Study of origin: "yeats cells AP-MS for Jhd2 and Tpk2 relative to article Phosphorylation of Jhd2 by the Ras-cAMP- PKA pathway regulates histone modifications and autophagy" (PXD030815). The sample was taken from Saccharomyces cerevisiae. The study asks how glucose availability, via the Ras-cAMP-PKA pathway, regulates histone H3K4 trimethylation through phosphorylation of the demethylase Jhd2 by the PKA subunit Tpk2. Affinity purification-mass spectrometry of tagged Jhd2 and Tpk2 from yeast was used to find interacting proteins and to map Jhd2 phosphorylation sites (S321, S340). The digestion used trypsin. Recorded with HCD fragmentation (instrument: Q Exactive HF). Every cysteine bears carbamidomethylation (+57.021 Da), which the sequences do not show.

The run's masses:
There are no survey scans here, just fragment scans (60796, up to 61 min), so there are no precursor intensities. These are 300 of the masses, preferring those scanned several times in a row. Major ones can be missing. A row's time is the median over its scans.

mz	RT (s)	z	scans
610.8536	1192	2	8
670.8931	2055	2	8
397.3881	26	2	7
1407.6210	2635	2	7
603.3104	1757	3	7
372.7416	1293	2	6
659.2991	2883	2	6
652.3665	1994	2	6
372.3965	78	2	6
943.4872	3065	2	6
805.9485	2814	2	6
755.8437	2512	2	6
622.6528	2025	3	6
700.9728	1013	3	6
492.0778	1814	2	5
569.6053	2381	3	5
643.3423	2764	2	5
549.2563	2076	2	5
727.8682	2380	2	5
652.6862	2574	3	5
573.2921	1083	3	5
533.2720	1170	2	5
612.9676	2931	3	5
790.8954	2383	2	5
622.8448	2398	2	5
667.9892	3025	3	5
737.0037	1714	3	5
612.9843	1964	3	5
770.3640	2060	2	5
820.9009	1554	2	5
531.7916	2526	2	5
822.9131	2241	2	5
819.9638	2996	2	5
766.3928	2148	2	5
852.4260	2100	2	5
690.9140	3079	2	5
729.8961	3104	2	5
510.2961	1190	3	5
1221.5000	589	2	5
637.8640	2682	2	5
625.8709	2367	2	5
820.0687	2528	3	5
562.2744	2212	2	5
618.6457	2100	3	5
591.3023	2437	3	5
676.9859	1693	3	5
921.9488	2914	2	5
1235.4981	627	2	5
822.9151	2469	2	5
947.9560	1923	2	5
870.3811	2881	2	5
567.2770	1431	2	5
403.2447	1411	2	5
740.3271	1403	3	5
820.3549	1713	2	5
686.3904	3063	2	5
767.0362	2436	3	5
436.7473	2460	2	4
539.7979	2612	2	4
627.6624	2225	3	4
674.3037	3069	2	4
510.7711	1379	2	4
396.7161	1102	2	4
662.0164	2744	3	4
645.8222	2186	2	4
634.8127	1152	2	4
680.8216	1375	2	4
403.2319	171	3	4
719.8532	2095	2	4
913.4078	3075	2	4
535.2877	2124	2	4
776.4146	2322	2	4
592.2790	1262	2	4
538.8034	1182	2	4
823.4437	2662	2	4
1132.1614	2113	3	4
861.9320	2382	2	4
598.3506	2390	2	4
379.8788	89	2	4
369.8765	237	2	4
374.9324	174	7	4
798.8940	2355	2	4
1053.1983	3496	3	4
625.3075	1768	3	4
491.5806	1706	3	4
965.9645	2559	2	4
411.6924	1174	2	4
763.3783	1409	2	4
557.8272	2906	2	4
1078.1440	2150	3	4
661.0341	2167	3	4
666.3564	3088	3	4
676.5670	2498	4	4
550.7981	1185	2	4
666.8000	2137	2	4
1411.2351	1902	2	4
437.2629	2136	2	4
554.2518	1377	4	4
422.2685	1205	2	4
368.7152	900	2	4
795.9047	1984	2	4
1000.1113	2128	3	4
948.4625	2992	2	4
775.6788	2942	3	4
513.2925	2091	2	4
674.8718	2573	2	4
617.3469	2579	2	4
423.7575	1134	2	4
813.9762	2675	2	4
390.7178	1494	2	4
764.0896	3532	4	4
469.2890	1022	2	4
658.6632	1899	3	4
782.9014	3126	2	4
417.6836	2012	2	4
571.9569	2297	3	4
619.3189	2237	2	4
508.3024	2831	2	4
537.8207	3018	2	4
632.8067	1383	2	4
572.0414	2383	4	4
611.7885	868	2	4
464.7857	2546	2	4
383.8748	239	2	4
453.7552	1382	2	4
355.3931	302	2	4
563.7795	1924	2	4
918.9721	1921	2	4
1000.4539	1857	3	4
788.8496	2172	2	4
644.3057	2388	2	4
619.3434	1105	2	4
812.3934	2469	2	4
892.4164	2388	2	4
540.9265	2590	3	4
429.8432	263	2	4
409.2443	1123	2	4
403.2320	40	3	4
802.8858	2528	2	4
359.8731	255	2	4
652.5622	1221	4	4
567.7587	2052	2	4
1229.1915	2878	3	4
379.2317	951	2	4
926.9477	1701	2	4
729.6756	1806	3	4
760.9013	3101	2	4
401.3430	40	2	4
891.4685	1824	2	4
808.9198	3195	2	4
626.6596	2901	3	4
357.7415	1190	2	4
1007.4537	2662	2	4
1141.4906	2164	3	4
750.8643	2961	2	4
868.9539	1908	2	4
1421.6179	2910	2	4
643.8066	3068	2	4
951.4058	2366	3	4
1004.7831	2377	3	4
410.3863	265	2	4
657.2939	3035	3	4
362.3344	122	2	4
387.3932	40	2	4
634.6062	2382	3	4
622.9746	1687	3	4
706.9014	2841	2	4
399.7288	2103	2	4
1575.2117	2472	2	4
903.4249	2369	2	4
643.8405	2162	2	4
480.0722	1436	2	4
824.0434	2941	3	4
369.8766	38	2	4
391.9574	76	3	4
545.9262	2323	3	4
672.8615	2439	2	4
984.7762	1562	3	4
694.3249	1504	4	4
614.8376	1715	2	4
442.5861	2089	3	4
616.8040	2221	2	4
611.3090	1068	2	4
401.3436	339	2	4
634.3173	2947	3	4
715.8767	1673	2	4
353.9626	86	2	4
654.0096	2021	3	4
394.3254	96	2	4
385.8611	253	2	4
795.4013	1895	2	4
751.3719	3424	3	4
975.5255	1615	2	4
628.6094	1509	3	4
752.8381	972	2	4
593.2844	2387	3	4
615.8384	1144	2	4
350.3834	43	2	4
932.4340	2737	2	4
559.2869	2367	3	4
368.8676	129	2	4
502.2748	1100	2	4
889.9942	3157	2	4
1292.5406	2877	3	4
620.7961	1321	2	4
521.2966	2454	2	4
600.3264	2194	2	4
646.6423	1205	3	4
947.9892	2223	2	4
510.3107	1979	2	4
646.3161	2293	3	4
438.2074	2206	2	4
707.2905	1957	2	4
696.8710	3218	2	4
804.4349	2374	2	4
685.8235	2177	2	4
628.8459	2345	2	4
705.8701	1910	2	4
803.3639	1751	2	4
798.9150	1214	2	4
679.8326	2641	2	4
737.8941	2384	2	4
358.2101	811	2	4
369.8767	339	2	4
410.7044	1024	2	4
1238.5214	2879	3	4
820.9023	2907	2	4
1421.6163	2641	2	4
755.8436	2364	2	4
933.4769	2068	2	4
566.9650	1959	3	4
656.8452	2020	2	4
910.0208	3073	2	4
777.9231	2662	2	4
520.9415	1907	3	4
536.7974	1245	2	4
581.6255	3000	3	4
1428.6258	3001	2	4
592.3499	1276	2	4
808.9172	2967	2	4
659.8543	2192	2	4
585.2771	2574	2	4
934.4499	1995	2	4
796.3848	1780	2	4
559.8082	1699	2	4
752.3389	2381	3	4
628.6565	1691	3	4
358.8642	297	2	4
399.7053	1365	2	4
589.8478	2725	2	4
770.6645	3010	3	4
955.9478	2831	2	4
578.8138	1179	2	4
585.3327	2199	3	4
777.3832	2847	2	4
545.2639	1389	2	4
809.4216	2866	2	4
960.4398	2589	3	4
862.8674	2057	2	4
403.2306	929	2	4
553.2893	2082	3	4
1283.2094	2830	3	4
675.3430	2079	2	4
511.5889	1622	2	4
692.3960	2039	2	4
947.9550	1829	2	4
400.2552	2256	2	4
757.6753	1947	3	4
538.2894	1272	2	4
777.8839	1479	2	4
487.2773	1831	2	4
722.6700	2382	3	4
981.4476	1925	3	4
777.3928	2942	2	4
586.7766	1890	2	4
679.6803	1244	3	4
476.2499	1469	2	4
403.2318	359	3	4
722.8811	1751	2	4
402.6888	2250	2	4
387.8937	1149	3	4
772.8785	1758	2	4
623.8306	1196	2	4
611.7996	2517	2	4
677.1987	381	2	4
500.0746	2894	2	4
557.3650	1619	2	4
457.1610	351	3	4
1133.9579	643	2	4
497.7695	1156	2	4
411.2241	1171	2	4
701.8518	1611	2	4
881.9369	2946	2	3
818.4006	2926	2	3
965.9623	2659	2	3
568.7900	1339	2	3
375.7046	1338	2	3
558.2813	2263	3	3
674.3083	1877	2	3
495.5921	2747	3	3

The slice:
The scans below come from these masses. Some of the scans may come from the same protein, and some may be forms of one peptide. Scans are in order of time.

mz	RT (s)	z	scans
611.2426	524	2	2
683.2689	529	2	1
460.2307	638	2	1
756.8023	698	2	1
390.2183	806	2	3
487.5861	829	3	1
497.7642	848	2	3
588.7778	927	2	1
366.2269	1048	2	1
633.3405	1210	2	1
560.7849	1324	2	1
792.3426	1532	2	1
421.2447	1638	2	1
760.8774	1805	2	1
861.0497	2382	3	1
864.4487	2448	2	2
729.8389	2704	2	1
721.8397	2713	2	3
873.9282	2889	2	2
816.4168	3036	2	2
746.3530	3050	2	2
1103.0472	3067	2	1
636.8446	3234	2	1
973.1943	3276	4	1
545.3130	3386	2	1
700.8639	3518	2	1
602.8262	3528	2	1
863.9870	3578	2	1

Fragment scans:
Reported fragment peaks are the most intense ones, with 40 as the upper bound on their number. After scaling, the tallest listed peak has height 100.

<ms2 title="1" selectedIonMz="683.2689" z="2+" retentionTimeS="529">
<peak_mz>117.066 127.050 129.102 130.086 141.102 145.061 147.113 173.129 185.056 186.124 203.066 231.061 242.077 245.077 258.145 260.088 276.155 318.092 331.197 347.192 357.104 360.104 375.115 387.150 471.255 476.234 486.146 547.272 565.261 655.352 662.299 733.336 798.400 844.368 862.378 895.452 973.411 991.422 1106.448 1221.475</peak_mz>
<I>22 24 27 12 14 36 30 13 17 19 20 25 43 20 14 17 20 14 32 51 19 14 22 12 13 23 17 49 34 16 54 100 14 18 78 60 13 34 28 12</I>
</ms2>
Ranking:
#1 GSDDEEADAEAEK	high, 99%
Source protein: Elongation factor 1-beta (EFB1, P32471)
Fragment assignments:
ion	m/z
a2+	117.07
b2-H2O+	127.05
y1-H2O+	129.10
y1-NH3+	130.09
b2+	145.06
y1+	147.11
internal SD-H2O	185.06
internal SD	203.07
internal DD	231.06
b3-H2O+	242.08
internal DE	245.08
y2-H2O+	258.15
b3+	260.09
y2+	276.16
internal SDD	318.09
y3+	347.19
b4-H2O+	357.10
internal DDE	360.10
b4+	375.12
internal EADA	387.15
y4+	476.23
b5-H2O+	486.15
y5+	547.27
y6+	662.30
y7+	733.34
y8-H2O+	844.37
y8+	862.38
y9-H2O+	973.41
y9+	991.42
y10+	1106.45
y11+	1221.48

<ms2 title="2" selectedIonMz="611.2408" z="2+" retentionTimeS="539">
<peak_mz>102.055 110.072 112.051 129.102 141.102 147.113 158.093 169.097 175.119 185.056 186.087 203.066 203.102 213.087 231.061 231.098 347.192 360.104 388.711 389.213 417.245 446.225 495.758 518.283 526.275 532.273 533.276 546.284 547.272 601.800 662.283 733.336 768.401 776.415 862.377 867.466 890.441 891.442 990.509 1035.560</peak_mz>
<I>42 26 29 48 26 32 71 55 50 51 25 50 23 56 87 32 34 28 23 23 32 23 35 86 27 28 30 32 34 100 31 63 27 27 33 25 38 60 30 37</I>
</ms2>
Relative to scan 1, the neutral mass is about 144.06 Da lighter. Shared peaks include that scan's y1+, y3+, y5+, y7+ and y8+. Shifted by that mass: scan 1's b4+ to 231.06 (b2+ here).
Ranking:
#1 DDEEADAEAEK	high, 99%
Source protein: Elongation factor 1-beta (EFB1, P32471)
Fragment assignments:
ion	m/z
immonium E	102.06
y1-H2O+	129.10
y1+	147.11
a2+	203.07
b2+	231.06
y3+	347.19
b3+	360.10
y5+	547.27
y7+	733.34
y8+	862.38

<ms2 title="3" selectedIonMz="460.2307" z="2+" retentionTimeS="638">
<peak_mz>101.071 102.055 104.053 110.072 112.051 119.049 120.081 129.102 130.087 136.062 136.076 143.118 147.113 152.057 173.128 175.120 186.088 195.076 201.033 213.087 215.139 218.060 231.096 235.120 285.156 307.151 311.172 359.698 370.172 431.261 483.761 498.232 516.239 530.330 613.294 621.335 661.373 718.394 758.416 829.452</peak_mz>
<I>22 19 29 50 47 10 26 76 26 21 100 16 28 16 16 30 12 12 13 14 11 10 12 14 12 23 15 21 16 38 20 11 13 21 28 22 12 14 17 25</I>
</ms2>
Ranking:
#1 EEMVANVK	high, 99%
Source protein: Elongation factor 1-beta (EFB1, P32471)
Fragment assignments:
ion	m/z
a1+	102.06
immonium M	104.05
y1-H2O+	129.10
y1-NH3+	130.09
y1+	147.11
a2+	231.10
y4+	431.26
y5+	530.33
y6+	661.37

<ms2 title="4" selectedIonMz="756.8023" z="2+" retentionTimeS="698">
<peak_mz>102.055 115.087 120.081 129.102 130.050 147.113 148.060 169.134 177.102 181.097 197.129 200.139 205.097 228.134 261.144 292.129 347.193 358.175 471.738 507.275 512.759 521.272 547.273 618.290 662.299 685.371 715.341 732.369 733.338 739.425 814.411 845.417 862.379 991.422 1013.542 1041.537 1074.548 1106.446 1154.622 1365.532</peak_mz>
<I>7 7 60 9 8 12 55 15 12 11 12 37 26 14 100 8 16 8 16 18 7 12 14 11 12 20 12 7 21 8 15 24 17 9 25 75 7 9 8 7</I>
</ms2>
Compared with scan 1, this peptide measures about 147.07 Da heavier. The peaks in common include scan 1's y1+, y3+, y5+, y6+, y7+, y8+, y9+ and y10+. Moved by the same mass: scan 1's b2+ to 292.13 (b3+ here).
Ranking:
#1 FGSDDEEADAEAEK	high, 99%
Source protein: Elongation factor 1-beta (EFB1, P32471)
Fragment assignments:
ion	m/z
immonium E	102.06
immonium F	120.08
y1-H2O+	129.10
y1+	147.11
a2+	177.10
b2+	205.10
b3+	292.13
y3+	347.19
y5+	547.27
y6+	662.30
y7+	733.34
y8+	862.38
y9+	991.42
y10+	1106.45
y13+	1365.53

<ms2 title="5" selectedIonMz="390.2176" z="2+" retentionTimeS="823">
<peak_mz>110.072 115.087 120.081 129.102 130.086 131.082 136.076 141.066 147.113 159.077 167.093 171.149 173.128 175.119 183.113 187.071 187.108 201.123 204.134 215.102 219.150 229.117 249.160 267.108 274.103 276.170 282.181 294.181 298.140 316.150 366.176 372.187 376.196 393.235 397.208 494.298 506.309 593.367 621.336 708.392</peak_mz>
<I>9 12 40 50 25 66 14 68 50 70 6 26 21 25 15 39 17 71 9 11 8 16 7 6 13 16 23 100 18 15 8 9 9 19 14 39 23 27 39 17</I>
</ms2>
Ranking:
#1 ADVTVFK	high, 99%
Source protein: Elongation factor 1-beta (EFB1, P32471)
Fragment assignments:
ion	m/z
immonium F	120.08
y1-H2O+	129.10
y1-NH3+	130.09
y1+	147.11
a2+	159.08
b2+	187.07
y2-H2O+	276.17
y2+	294.18
internal DVT-H2O	298.14
internal DVT	316.15
y4+	494.30
y5+	593.37
y6+	708.39

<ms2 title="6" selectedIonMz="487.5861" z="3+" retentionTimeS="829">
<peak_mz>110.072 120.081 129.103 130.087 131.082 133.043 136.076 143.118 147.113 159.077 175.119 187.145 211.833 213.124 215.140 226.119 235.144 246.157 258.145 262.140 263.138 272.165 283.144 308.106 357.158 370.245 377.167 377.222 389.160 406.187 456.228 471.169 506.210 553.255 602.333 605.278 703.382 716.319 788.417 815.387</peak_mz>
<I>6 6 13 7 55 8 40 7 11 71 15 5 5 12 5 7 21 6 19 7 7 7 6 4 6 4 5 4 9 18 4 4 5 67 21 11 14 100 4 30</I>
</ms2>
Ranking:
#1 KLQINCVVEDDK	fairly high, 90%
Source protein: Elongation factor 1-beta (EFB1, P32471)
Fragment assignments:
ion	m/z
y1-H2O+	129.10
y1-NH3+	130.09
immonium C(cam)	133.04
y1+	147.11
y2+	262.14
b3+	370.25
y3+	377.17
y4+	506.21
y5+	605.28

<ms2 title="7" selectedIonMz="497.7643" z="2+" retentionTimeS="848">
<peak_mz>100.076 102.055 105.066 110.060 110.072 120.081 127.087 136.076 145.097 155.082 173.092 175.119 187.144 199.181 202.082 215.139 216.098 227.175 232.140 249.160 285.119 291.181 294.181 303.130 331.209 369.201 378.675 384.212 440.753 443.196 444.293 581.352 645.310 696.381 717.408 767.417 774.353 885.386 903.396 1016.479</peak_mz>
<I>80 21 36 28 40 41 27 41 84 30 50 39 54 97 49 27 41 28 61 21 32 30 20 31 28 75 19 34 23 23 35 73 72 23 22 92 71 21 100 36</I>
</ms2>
Ranking: none found

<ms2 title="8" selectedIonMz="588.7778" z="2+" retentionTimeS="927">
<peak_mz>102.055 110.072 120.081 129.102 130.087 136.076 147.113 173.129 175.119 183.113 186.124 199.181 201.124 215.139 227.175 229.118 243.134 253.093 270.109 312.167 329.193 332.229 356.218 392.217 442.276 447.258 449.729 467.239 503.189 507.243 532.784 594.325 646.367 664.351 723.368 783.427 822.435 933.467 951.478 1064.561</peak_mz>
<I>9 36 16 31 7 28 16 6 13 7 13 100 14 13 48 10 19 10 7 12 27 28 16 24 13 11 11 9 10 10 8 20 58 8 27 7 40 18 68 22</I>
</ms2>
Ranking:
#1 YDDHGFLPGR	high, 99%
Source protein: Ribosome biogenesis protein TSR1 (TSR1, Q07381)
Fragment assignments:
ion	m/z
immonium H	110.07
immonium F	120.08
immonium Y	136.08
y1+	175.12
y3-NH3+	312.17
y3+	329.19
y7++	392.22
y4+	442.28
y8++	449.73
y9++	507.24
y6+	646.37
y7+	783.43

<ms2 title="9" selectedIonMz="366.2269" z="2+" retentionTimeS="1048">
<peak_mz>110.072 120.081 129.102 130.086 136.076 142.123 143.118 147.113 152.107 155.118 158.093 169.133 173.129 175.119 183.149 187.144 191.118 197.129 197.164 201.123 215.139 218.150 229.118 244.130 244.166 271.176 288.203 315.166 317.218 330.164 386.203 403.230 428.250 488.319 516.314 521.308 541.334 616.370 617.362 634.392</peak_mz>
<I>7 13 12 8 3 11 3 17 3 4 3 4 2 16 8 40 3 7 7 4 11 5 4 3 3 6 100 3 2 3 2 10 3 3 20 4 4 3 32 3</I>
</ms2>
Ranking:
#1 PIGFGIK	high, 98%
Source protein: Elongation factor 1-beta (EFB1, P32471)
Fragment assignments:
ion	m/z
immonium F	120.08
y1-H2O+	129.10
y1-NH3+	130.09
y1+	147.11
a2+	183.15
y3+	317.22
y5+	521.31
y6-NH3+	617.36
y6+	634.39

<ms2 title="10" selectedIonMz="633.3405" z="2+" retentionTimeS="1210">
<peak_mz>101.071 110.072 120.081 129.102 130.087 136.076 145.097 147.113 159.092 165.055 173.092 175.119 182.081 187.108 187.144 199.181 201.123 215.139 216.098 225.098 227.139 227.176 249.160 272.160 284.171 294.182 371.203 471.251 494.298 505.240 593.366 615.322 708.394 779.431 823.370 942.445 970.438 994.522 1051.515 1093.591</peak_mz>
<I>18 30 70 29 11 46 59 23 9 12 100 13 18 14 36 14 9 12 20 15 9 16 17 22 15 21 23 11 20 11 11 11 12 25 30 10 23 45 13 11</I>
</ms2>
Compared with scan 5, this peptide measures about 486.25 Da heavier. Recurring here: scan 5's y1+, y2+, y4+, y5+ and y6+.
Ranking:
#1 TAVSQADVTVFK	high, 99%
Source protein: Elongation factor 1-beta (EFB1, P32471)
Fragment assignments:
ion	m/z
immonium Q	101.07
immonium F	120.08
y1-H2O+	129.10
y1-NH3+	130.09
a2+	145.10
y1+	147.11
b2+	173.09
internal VS	187.11
internal VT	201.12
internal SQ	216.10
b3+	272.16
y2+	294.18
y4+	494.30
y5+	593.37
y6+	708.39
y7+	779.43
y9+	994.52
y10+	1093.59

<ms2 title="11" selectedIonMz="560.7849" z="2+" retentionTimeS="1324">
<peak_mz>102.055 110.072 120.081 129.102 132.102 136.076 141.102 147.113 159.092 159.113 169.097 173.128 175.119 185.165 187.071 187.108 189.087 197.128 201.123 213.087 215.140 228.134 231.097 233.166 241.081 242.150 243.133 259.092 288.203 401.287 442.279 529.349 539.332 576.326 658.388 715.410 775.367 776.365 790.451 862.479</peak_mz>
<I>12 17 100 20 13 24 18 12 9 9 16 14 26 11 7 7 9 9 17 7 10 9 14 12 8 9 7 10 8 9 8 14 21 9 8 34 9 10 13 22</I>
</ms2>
Ranking:
#1 EEFGEQIIR	high, 99%
Source protein: Ribosome biogenesis protein TSR1 (TSR1, Q07381)
Fragment assignments:
ion	m/z
a1+	102.06
immonium F	120.08
y1+	175.12
internal GE	187.07
a2+	231.10
b2-H2O+	241.08
internal QI	242.15
b2+	259.09
y2+	288.20
y3+	401.29
y4+	529.35
y5+	658.39
y6+	715.41
y7+	862.48

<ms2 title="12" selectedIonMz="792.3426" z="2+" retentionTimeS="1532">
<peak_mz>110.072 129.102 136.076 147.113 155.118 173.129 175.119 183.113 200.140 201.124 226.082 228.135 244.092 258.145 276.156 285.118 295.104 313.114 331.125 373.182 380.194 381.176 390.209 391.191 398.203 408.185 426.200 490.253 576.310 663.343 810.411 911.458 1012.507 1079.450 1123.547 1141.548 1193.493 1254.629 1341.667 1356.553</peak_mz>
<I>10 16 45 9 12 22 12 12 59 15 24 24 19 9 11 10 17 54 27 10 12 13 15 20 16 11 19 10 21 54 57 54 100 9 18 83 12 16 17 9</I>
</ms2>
Ranking:
#1 NLYNCDWQVDEK	high, 99%
Source protein: Ribosome biogenesis protein TSR1 (TSR1, Q07381)
Fragment assignments:
ion	m/z
y1-H2O+	129.10
immonium Y	136.08
y1+	147.11
a2+	200.14
b2+	228.14
y2-H2O+	258.15
y2+	276.16
b3-H2O+	373.18
y4+	490.25
y8+	1079.45
b9+	1193.49
y10+	1356.55

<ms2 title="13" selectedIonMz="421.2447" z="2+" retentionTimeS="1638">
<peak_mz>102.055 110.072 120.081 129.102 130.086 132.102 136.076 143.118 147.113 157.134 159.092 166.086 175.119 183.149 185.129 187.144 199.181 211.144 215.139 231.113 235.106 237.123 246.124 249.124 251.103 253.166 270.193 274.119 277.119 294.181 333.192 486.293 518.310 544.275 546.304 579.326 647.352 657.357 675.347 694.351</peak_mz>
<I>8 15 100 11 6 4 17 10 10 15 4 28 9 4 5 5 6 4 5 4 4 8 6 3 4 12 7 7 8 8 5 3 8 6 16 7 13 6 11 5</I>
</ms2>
Ranking:
#1 IALSYFK	fairly high, 90%
Source protein: Aminodeoxychorismate lyase (ABZ2, Q03266)
Fragment assignments:
ion	m/z
immonium F	120.08
y1-H2O+	129.10
y1-NH3+	130.09
immonium Y	136.08
y1+	147.11
a2+	157.13
b2+	185.13
internal SY	251.10
y2+	294.18
y4+	544.28
y5+	657.36

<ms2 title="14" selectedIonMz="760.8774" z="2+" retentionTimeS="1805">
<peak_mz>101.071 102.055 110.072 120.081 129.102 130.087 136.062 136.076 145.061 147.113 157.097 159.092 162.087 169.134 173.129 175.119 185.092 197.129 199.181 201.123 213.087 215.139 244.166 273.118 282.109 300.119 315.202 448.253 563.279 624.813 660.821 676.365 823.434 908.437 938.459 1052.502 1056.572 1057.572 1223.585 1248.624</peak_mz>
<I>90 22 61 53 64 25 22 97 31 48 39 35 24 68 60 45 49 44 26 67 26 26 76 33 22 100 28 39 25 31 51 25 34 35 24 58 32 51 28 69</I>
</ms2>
Ranking:
#1 VTPSDIDYDSIAPK	fairly high, 90%
Source protein: SRR1-like protein BER1 (BER1, Q06688)
Fragment assignments:
ion	m/z
y1-H2O+	129.10
y1-NH3+	130.09
immonium Y	136.08
y1+	147.11
a2+	173.13
b2+	201.12
y2+	244.17
internal PSD-H2O	282.11
internal PSD	300.12
y3+	315.20
y12++	660.82
y8+	908.44
y11+	1223.59

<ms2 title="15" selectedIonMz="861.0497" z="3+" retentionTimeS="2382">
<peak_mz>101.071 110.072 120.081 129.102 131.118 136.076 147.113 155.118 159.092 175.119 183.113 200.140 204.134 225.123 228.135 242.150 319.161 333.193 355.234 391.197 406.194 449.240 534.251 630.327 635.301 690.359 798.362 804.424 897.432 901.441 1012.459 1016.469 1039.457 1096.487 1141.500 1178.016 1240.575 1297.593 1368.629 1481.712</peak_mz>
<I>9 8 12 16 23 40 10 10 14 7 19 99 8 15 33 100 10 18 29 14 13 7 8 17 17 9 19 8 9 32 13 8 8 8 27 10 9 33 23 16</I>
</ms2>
Ranking:
#1 NLYNCDWQVDEKDPSSPAEWK	fairly high, 90%
Source protein: Ribosome biogenesis protein TSR1 (TSR1, Q07381)
Fragment assignments:
ion	m/z
immonium Q	101.07
y1-H2O+	129.10
immonium Y	136.08
y1+	147.11
immonium W	159.09
a2+	200.14
b2+	228.14
y2+	333.19
b3+	391.20
y5+	630.33
y8+	901.44
y9+	1016.47

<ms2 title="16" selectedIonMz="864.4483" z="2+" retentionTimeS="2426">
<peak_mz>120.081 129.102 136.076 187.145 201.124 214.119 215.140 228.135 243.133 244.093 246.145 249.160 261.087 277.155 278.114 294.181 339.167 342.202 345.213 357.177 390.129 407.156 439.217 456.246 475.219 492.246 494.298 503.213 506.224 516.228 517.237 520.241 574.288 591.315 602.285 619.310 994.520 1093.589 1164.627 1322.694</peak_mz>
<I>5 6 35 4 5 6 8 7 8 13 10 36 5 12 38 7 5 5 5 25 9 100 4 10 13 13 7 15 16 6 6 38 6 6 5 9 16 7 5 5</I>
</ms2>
Compared with scan 10, this peptide measures about 462.22 Da heavier. The peaks in common include scan 10's y2+, y4+, y9+ and y10+.
Ranking:
#1 YIEGTAVSQADVTVFK	fairly high, 90%
Source protein: Elongation factor 1-beta (EFB1, P32471)
Fragment assignments:
ion	m/z
immonium F	120.08
y1-H2O+	129.10
immonium Y	136.08
a2+	249.16
b2+	277.16
y2+	294.18
y4+	494.30
y9+	994.52
y10+	1093.59
y11+	1164.63
y13+	1322.69

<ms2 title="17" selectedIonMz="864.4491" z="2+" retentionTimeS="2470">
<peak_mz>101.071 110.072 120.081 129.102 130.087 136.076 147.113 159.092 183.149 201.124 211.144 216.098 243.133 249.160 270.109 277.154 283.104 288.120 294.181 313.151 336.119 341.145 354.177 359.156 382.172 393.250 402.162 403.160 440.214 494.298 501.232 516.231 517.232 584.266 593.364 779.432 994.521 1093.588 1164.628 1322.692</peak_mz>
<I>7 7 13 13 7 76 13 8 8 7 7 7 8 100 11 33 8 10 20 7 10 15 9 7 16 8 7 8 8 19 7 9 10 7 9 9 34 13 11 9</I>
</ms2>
Same precursor as scan 16. The peaks in common include scan 16's b2+, y2+, y4+, y9+, y10+, y11+ and y13+.
Ranking:
#1 YIEGTAVSQADVTVFK	high, 99%
Source protein: Elongation factor 1-beta (EFB1, P32471)
Fragment assignments:
ion	m/z
immonium Q	101.07
immonium F	120.08
y1-H2O+	129.10
y1-NH3+	130.09
immonium Y	136.08
y1+	147.11
internal VT	201.12
internal SQ	216.10
internal IE	243.13
a2+	249.16
internal EGT-H2O	270.11
b2+	277.15
internal EGT	288.12
y2+	294.18
internal EGTA	359.16
y3+	393.25
internal SQAD	402.16
y4+	494.30
y5+	593.36
y7+	779.43
y9+	994.52
y10+	1093.59
y11+	1164.63
y13+	1322.69

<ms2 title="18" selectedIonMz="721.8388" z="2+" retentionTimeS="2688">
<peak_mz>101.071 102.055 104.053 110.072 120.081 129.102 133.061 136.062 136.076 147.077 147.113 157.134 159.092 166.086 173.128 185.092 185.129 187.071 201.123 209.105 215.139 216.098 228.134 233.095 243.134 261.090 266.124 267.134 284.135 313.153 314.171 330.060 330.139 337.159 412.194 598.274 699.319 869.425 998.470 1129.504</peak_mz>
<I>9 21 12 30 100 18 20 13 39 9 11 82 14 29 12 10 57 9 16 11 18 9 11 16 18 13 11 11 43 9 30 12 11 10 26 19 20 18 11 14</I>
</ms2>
Ranking:
#1 AIEMEGLTWGAHQ	high, 99%
Source protein: Elongation factor 1-beta (EFB1, P32471)
Fragment assignments:
ion	m/z
immonium Q	101.07
immonium E	102.06
immonium M	104.05
immonium H	110.07
y1+	147.08
a2+	157.13
immonium W	159.09
b2+	185.13
internal EG	187.07
internal AH	209.11
internal LT	215.14
internal EM-CO	233.10
internal IE	243.13
internal EM	261.09
y2-H2O+	266.12
y2+	284.14
b3+	314.17
y3-H2O+	337.16
y4+	412.19
y5+	598.27
y6+	699.32
y8+	869.43
y9+	998.47
y10+	1129.50

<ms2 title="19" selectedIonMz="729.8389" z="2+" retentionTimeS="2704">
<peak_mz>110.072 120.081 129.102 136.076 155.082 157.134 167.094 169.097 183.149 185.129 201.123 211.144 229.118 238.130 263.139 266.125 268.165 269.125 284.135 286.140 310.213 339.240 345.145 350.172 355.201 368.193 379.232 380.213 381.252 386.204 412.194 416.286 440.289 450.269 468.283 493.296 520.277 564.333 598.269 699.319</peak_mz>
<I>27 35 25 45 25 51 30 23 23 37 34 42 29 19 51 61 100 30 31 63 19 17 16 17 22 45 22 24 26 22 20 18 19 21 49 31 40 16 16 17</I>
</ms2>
Relative to scan 18, this peptide measures about 16.00 Da heavier. Recurring here: that scan's b2+, y2+, y4+, y5+ and y6+.
Ranking:
#1 AIEM(ox)EGLTWGAHQ	medium, 80%
Source protein: Elongation factor 1-beta (EFB1, P32471), if the peptide is right
Fragment assignments:
ion	m/z
immonium H	110.07
a2+	157.13
b2+	185.13
y2-H2O+	266.13
y2+	284.14
y4+	412.19
y5+	598.27
y6+	699.32

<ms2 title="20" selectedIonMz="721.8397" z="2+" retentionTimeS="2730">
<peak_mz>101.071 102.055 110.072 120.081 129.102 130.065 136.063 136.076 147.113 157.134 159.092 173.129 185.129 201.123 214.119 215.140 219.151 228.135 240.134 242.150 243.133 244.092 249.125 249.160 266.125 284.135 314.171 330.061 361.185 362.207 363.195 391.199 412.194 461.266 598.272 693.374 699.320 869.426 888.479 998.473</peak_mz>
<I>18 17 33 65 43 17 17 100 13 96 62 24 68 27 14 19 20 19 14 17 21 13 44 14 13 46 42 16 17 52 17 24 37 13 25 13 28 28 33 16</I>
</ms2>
Same precursor as scan 18. Shared peaks include scan 18's b2+, b3+, y2+, y4+, y5+, y6+, y8+ and y9+.
Ranking:
#1 AIEMEGLTWGAHQ	high, 99%
Source protein: Elongation factor 1-beta (EFB1, P32471)
Fragment assignments:
ion	m/z
immonium Q	101.07
immonium E	102.06
immonium H	110.07
a2+	157.13
immonium W	159.09
b2+	185.13
y2-H2O+	266.13
y2+	284.14
b3+	314.17
y4+	412.19
y5+	598.27
y6+	699.32
y8+	869.43
y9+	998.47

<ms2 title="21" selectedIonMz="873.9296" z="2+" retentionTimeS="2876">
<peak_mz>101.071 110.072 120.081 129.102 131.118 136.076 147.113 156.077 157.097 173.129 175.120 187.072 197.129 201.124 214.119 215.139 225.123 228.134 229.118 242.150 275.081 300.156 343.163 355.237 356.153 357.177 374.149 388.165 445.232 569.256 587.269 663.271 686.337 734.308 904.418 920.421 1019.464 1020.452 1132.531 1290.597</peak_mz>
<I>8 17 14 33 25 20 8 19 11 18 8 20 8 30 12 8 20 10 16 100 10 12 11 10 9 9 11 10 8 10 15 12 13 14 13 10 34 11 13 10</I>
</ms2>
Ranking:
#1 LQINCVVEDDKVSLD	low, 60%
Source protein: Elongation factor 1-beta (EFB1, P32471), if the peptide is right
Fragment assignments:
ion	m/z
immonium Q	101.07
b2-NH3+	225.12
y2-H2O+	229.12
b2+	242.15
b3+	355.24
internal NCV	374.15
internal INC	388.17
y8+	920.42

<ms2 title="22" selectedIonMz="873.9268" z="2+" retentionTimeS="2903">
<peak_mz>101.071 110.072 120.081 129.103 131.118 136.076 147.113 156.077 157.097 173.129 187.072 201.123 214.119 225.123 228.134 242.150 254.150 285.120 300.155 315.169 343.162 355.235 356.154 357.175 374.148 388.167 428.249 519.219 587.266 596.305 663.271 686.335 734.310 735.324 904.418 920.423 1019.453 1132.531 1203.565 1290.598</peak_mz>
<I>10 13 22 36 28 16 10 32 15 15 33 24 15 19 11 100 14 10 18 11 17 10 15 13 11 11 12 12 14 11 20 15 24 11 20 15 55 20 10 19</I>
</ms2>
Ranking:
#1 LQINCVVEDDKVSLD	low, 60%
Source protein: Elongation factor 1-beta (EFB1, P32471), if the peptide is right
Fragment assignments:
ion	m/z
immonium Q	101.07
b2-NH3+	225.12
b2+	242.15
b3+	355.24
y8+	920.42

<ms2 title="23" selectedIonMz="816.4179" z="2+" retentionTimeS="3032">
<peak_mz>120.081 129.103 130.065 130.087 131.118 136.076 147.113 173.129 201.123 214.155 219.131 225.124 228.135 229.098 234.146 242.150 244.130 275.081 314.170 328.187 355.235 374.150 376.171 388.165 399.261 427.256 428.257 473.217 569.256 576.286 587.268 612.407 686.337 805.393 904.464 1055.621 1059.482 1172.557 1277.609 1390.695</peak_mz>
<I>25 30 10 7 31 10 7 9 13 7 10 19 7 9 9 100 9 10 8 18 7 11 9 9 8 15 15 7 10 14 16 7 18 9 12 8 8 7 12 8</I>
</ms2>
Ranking:
#1 LQINCVVEDDKVSL	fairly high, 90%
Source protein: Elongation factor 1-beta (EFB1, P32471)
Fragment assignments:
ion	m/z
y2-H2O+	201.12
a2+	214.16
b2-NH3+	225.12
b2+	242.15
internal VVE	328.19
b3+	355.24
internal NCV	374.15
internal INC	388.17
internal NCVV	473.22
y7+	805.39
y8+	904.46
y11+	1277.61
y12+	1390.70

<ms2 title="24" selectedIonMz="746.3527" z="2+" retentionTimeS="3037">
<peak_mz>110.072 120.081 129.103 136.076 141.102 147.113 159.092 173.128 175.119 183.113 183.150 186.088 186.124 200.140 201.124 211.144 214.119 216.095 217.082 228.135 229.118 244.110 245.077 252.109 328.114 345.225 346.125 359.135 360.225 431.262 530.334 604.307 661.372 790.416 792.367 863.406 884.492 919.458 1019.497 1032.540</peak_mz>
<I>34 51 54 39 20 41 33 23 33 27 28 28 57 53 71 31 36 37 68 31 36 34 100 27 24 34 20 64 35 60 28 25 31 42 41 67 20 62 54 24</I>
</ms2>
Against scan 3, this peptide measures about 572.24 Da heavier. Recurring here: scan 3's y1+, y4+, y5+ and y6+.
Ranking:
#1 DETNLEEMVANVK	high, 99%
Source protein: Elongation factor 1-beta (EFB1, P32471)
Fragment assignments:
ion	m/z
y1-H2O+	129.10
y1+	147.11
a2+	217.08
b2+	245.08
b3-H2O+	328.11
b3+	346.13
y3+	360.23
y4+	431.26
y5+	530.33
y6+	661.37
y7+	790.42
y8+	919.46
y9+	1032.54

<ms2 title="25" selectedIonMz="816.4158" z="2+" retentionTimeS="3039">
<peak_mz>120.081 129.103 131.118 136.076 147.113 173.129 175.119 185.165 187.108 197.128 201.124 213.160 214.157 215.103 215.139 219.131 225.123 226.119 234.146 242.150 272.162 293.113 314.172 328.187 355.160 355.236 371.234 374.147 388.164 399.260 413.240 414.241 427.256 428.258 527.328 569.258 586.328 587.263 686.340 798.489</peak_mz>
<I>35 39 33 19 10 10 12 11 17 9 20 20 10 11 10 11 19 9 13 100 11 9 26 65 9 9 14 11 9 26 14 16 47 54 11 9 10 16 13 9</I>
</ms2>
Ranking:
#1 LQINCVVEDDKVSL	very low, 35%
Source protein: Elongation factor 1-beta (EFB1, P32471), if the peptide is right
Fragment assignments:
ion	m/z
y2-H2O+	201.12
a2+	214.16
y2+	219.13
b2-NH3+	225.12
b2+	242.15
internal VVE	328.19
b3+	355.24
internal NCV	374.15
internal INC	388.16

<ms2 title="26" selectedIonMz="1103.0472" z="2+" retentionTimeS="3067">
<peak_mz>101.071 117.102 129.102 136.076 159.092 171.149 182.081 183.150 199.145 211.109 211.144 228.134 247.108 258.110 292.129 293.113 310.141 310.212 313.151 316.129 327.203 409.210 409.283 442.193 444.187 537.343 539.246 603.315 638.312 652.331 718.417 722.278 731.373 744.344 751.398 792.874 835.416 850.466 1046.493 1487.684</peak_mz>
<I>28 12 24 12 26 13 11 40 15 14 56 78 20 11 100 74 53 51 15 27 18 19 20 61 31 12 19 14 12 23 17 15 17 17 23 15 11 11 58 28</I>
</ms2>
Ranking:
#1 WEQYDKPVPSQEPIVVQY	high, 99%
Source protein: Ribosome biogenesis protein TSR1 (TSR1, Q07381)
Fragment assignments:
ion	m/z
immonium Q	101.07
immonium Y	136.08
immonium W	159.09
y1+	182.08
y2-H2O+	292.13
y2-NH3+	293.11
y2+	310.14
internal PIV	310.21
internal PSQ	313.15
b2+	316.13
internal VVQ	327.20
y3+	409.21
internal PIVV	409.28
internal PSQE	442.19
b3+	444.19
internal PIVVQ	537.34
internal PSQEP	539.25
internal PVPSQE	638.31
internal PSQEPI	652.33
y6+	718.42
b5+	722.28
b12++	744.34
b13++	792.87
b8+	1046.49
b12+	1487.68

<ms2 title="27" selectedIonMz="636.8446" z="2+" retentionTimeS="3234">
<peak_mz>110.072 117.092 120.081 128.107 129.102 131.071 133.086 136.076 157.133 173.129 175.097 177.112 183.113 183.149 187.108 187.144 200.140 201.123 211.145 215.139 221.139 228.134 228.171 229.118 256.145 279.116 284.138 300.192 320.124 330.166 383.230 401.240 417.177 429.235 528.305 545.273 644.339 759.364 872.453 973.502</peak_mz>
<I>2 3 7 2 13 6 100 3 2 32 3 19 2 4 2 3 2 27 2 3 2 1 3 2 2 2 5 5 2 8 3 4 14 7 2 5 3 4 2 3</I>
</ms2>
Ranking:
#1 SIVTLDVKPWD	high, 99%
Source protein: Elongation factor 1-beta (EFB1, P32471)
Fragment assignments:
ion	m/z
a2+	173.13
b2-H2O+	183.11
b2+	201.12
b3+	300.19
y2+	320.12
internal TLD	330.17
b4-H2O+	383.23
b4+	401.24
y3+	417.18
internal VTLD	429.24
y4+	545.27
y5+	644.34
y6+	759.36
y7+	872.45
y8+	973.50

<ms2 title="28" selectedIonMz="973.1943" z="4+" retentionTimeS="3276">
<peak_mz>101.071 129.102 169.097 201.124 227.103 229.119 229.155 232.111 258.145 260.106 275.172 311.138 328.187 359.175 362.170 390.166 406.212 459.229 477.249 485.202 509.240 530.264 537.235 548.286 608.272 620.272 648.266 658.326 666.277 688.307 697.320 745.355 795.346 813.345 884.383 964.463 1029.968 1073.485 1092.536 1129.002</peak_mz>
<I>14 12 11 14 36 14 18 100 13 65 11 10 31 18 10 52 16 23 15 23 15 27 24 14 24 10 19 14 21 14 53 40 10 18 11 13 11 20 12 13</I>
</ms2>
Ranking:
#1 CVVEDDKVSLDDLQQSIEEDEDHVQSTDIAAMQK	fairly high, 90%
Source protein: Elongation factor 1-beta (EFB1, P32471)
Fragment assignments:
ion	m/z
immonium Q	101.07
y1-H2O+	129.10
a2+	232.11
y2-NH3+	258.15
b2+	260.11
y2+	275.17
internal VVE	328.19
b3+	359.18
y3+	406.21
y4+	477.25
y5+	548.29
b12++	688.31
y18++	1029.97
y19++	1073.49
y10+	1092.54
y20-NH3++	1129.00

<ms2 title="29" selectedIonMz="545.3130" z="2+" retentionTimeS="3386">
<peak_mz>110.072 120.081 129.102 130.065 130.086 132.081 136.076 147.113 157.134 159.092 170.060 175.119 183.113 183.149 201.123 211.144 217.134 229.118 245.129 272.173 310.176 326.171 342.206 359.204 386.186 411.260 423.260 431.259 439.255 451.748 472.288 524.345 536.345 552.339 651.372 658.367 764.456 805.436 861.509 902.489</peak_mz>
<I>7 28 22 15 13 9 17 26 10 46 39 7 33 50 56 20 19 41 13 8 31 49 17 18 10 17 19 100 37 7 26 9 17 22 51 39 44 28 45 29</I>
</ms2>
Ranking:
#1 LDPLDILYK	high, 99%
Source protein: Ribosome biogenesis protein TSR1 (TSR1, Q07381)
Fragment assignments:
ion	m/z
y1-H2O+	129.10
y1-NH3+	130.09
immonium Y	136.08
y1+	147.11
internal PL-CO	183.15
a2+	201.12
internal PL	211.14
b2+	229.12
y2+	310.18
b3+	326.17
a4+	411.26
y3+	423.26
y7++	431.26
b4+	439.26
y4+	536.35
internal PLDIL	552.34
y5+	651.37
y6+	764.46
y7+	861.51

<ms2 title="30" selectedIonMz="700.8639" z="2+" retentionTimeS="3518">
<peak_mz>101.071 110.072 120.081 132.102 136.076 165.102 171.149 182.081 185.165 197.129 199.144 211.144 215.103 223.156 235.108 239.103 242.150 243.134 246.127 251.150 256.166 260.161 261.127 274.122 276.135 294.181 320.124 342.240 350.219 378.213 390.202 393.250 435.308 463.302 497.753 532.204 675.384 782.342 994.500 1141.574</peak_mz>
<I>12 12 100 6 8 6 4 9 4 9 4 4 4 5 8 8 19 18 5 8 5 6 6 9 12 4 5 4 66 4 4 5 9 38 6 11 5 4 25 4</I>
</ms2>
Ranking:
#1 LVHIPDFGDFQL	high, 99%
Source protein: Ribosome biogenesis protein TSR1 (TSR1, Q07381)
Fragment assignments:
ion	m/z
immonium Q	101.07
immonium H	110.07
immonium F	120.08
y1+	132.10
a2+	185.17
internal IP	211.14
internal HI-CO	223.16
y2-H2O+	242.15
y2-NH3+	243.13
internal HI	251.15
y2+	260.16
internal FQ	276.14
internal DFG	320.12
b3+	350.22
y3-NH3+	390.20
a4+	435.31
b4+	463.30
b9++	497.75
internal PDFGD	532.20
b6+	675.38
b9+	994.50
b10+	1141.57

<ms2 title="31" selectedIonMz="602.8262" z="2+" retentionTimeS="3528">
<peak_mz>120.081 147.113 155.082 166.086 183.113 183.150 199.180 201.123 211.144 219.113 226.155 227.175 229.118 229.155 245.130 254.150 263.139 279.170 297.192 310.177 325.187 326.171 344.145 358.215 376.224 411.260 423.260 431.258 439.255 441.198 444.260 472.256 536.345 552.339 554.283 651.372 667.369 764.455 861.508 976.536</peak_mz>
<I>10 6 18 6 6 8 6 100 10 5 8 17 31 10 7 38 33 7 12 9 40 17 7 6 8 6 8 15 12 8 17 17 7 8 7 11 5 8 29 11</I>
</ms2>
Compared with scan 29, the neutral mass is about 115.03 Da heavier. Shared peaks include that scan's y1+, y2+, y3+, y4+, y5+, y6+, y7+ and y7++. Moved by the same mass: that scan's b2+ to 344.15 (b3+ here), b3+ to 441.20 (b4+ here), b4+ to 554.28 (b5+ here).
Ranking:
#1 DLDPLDILYK	high, 99%
Source protein: Ribosome biogenesis protein TSR1 (TSR1, Q07381)
Fragment assignments:
ion	m/z
y1+	147.11
internal PL-CO	183.15
internal IL-CO	199.18
a2+	201.12
internal PL	211.14
internal IL	227.18
b2+	229.12
y2+	310.18
internal LDP	326.17
b3+	344.15
y3+	423.26
y7++	431.26
internal LDPL	439.26
b4+	441.20
y4+	536.35
internal PLDIL	552.34
b5+	554.28
y5+	651.37
y6+	764.46
y7+	861.51
y8+	976.54

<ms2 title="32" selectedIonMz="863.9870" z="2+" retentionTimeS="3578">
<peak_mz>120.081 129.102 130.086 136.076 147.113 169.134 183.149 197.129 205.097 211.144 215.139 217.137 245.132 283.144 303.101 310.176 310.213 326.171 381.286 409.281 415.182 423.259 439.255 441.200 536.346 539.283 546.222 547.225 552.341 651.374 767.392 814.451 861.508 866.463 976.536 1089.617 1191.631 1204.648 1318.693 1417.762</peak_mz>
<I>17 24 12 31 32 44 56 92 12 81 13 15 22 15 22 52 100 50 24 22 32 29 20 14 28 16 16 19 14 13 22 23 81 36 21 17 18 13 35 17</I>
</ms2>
Relative to scan 31, the neutral mass is about 522.32 Da heavier. The peaks in common include that scan's y1+, y2+, y3+, y4+, y5+, y7+ and y8+. Shifted by that mass: that scan's b3+ to 866.46 (b8+ here).
Ranking:
#1 VPLVNDLDPLDILYK	high, 99%
Source protein: Ribosome biogenesis protein TSR1 (TSR1, Q07381)
Fragment assignments:
ion	m/z
y1-H2O+	129.10
y1-NH3+	130.09
immonium Y	136.08
y1+	147.11
a2+	169.13
internal PL-CO	183.15
b2+	197.13
internal PL	211.14
y2+	310.18
b3+	310.21
internal LDP	326.17
a4+	381.29
b4+	409.28
y3+	423.26
internal LDPL	439.26
internal DLDP	441.20
y4+	536.35
internal PLVND	539.28
internal PLDIL	552.34
y5+	651.37
y14++	814.45
y7+	861.51
b8+	866.46
y8+	976.54
y9+	1089.62
b11+	1191.63
y10+	1204.65
y11+	1318.69
y12+	1417.76

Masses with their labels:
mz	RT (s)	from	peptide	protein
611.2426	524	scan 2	DDEEADAEAEK	EFB1
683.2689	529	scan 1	GSDDEEADAEAEK	EFB1
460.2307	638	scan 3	EEMVANVK	EFB1
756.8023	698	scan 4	FGSDDEEADAEAEK	EFB1
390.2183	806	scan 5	ADVTVFK	EFB1
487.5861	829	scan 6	KLQINCVVEDDK	EFB1
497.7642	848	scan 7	unlabelled	-
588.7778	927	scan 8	YDDHGFLPGR	TSR1
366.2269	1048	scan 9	PIGFGIK	EFB1
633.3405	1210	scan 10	TAVSQADVTVFK	EFB1
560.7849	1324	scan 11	EEFGEQIIR	TSR1
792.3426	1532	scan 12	NLYNCDWQVDEK	TSR1
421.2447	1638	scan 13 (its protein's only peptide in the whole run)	IALSYFK	ABZ2 (rests on one peptide)
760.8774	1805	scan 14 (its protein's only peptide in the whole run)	VTPSDIDYDSIAPK	BER1 (rests on one peptide)
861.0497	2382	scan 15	NLYNCDWQVDEKDPSSPAEWK	TSR1
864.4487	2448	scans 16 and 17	YIEGTAVSQADVTVFK	EFB1
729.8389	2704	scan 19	AIEM(ox)EGLTWGAHQ (uncertain)	EFB1, if the peptide is right
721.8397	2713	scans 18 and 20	AIEMEGLTWGAHQ	EFB1
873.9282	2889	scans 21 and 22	LQINCVVEDDKVSLD (uncertain)	EFB1, if the peptide is right
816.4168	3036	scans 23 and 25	LQINCVVEDDKVSL	EFB1
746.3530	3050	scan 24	DETNLEEMVANVK	EFB1
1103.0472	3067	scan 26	WEQYDKPVPSQEPIVVQY	TSR1
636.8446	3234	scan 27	SIVTLDVKPWD	EFB1
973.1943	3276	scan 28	CVVEDDKVSLDDLQQSIEEDEDHVQSTDIAAMQK	EFB1
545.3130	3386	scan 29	LDPLDILYK	TSR1
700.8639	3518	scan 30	LVHIPDFGDFQL	TSR1
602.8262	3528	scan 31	DLDPLDILYK	TSR1
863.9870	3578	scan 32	VPLVNDLDPLDILYK	TSR1

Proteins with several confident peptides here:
- Scans 1, 2, 3, 4, 5, 6, 9, 10, 16, 17, 18, 20, 23, 24, 27 and 28: 14 peptides of Elongation factor 1-beta (EFB1, P32471). These scans cover residues 24-39, 84-97, 121-157 and 160-205 of its 206 residues. Scans 19, 21, 22 and 25 may belong here too.
- Scans 8, 11, 12, 15, 26, 29, 30, 31 and 32: 9 peptides of Ribosome biogenesis protein TSR1 (TSR1, Q07381). These scans cover residues 89-103, 170-178, 292-303, 374-383, 506-526 and 601-618 of its 788 residues.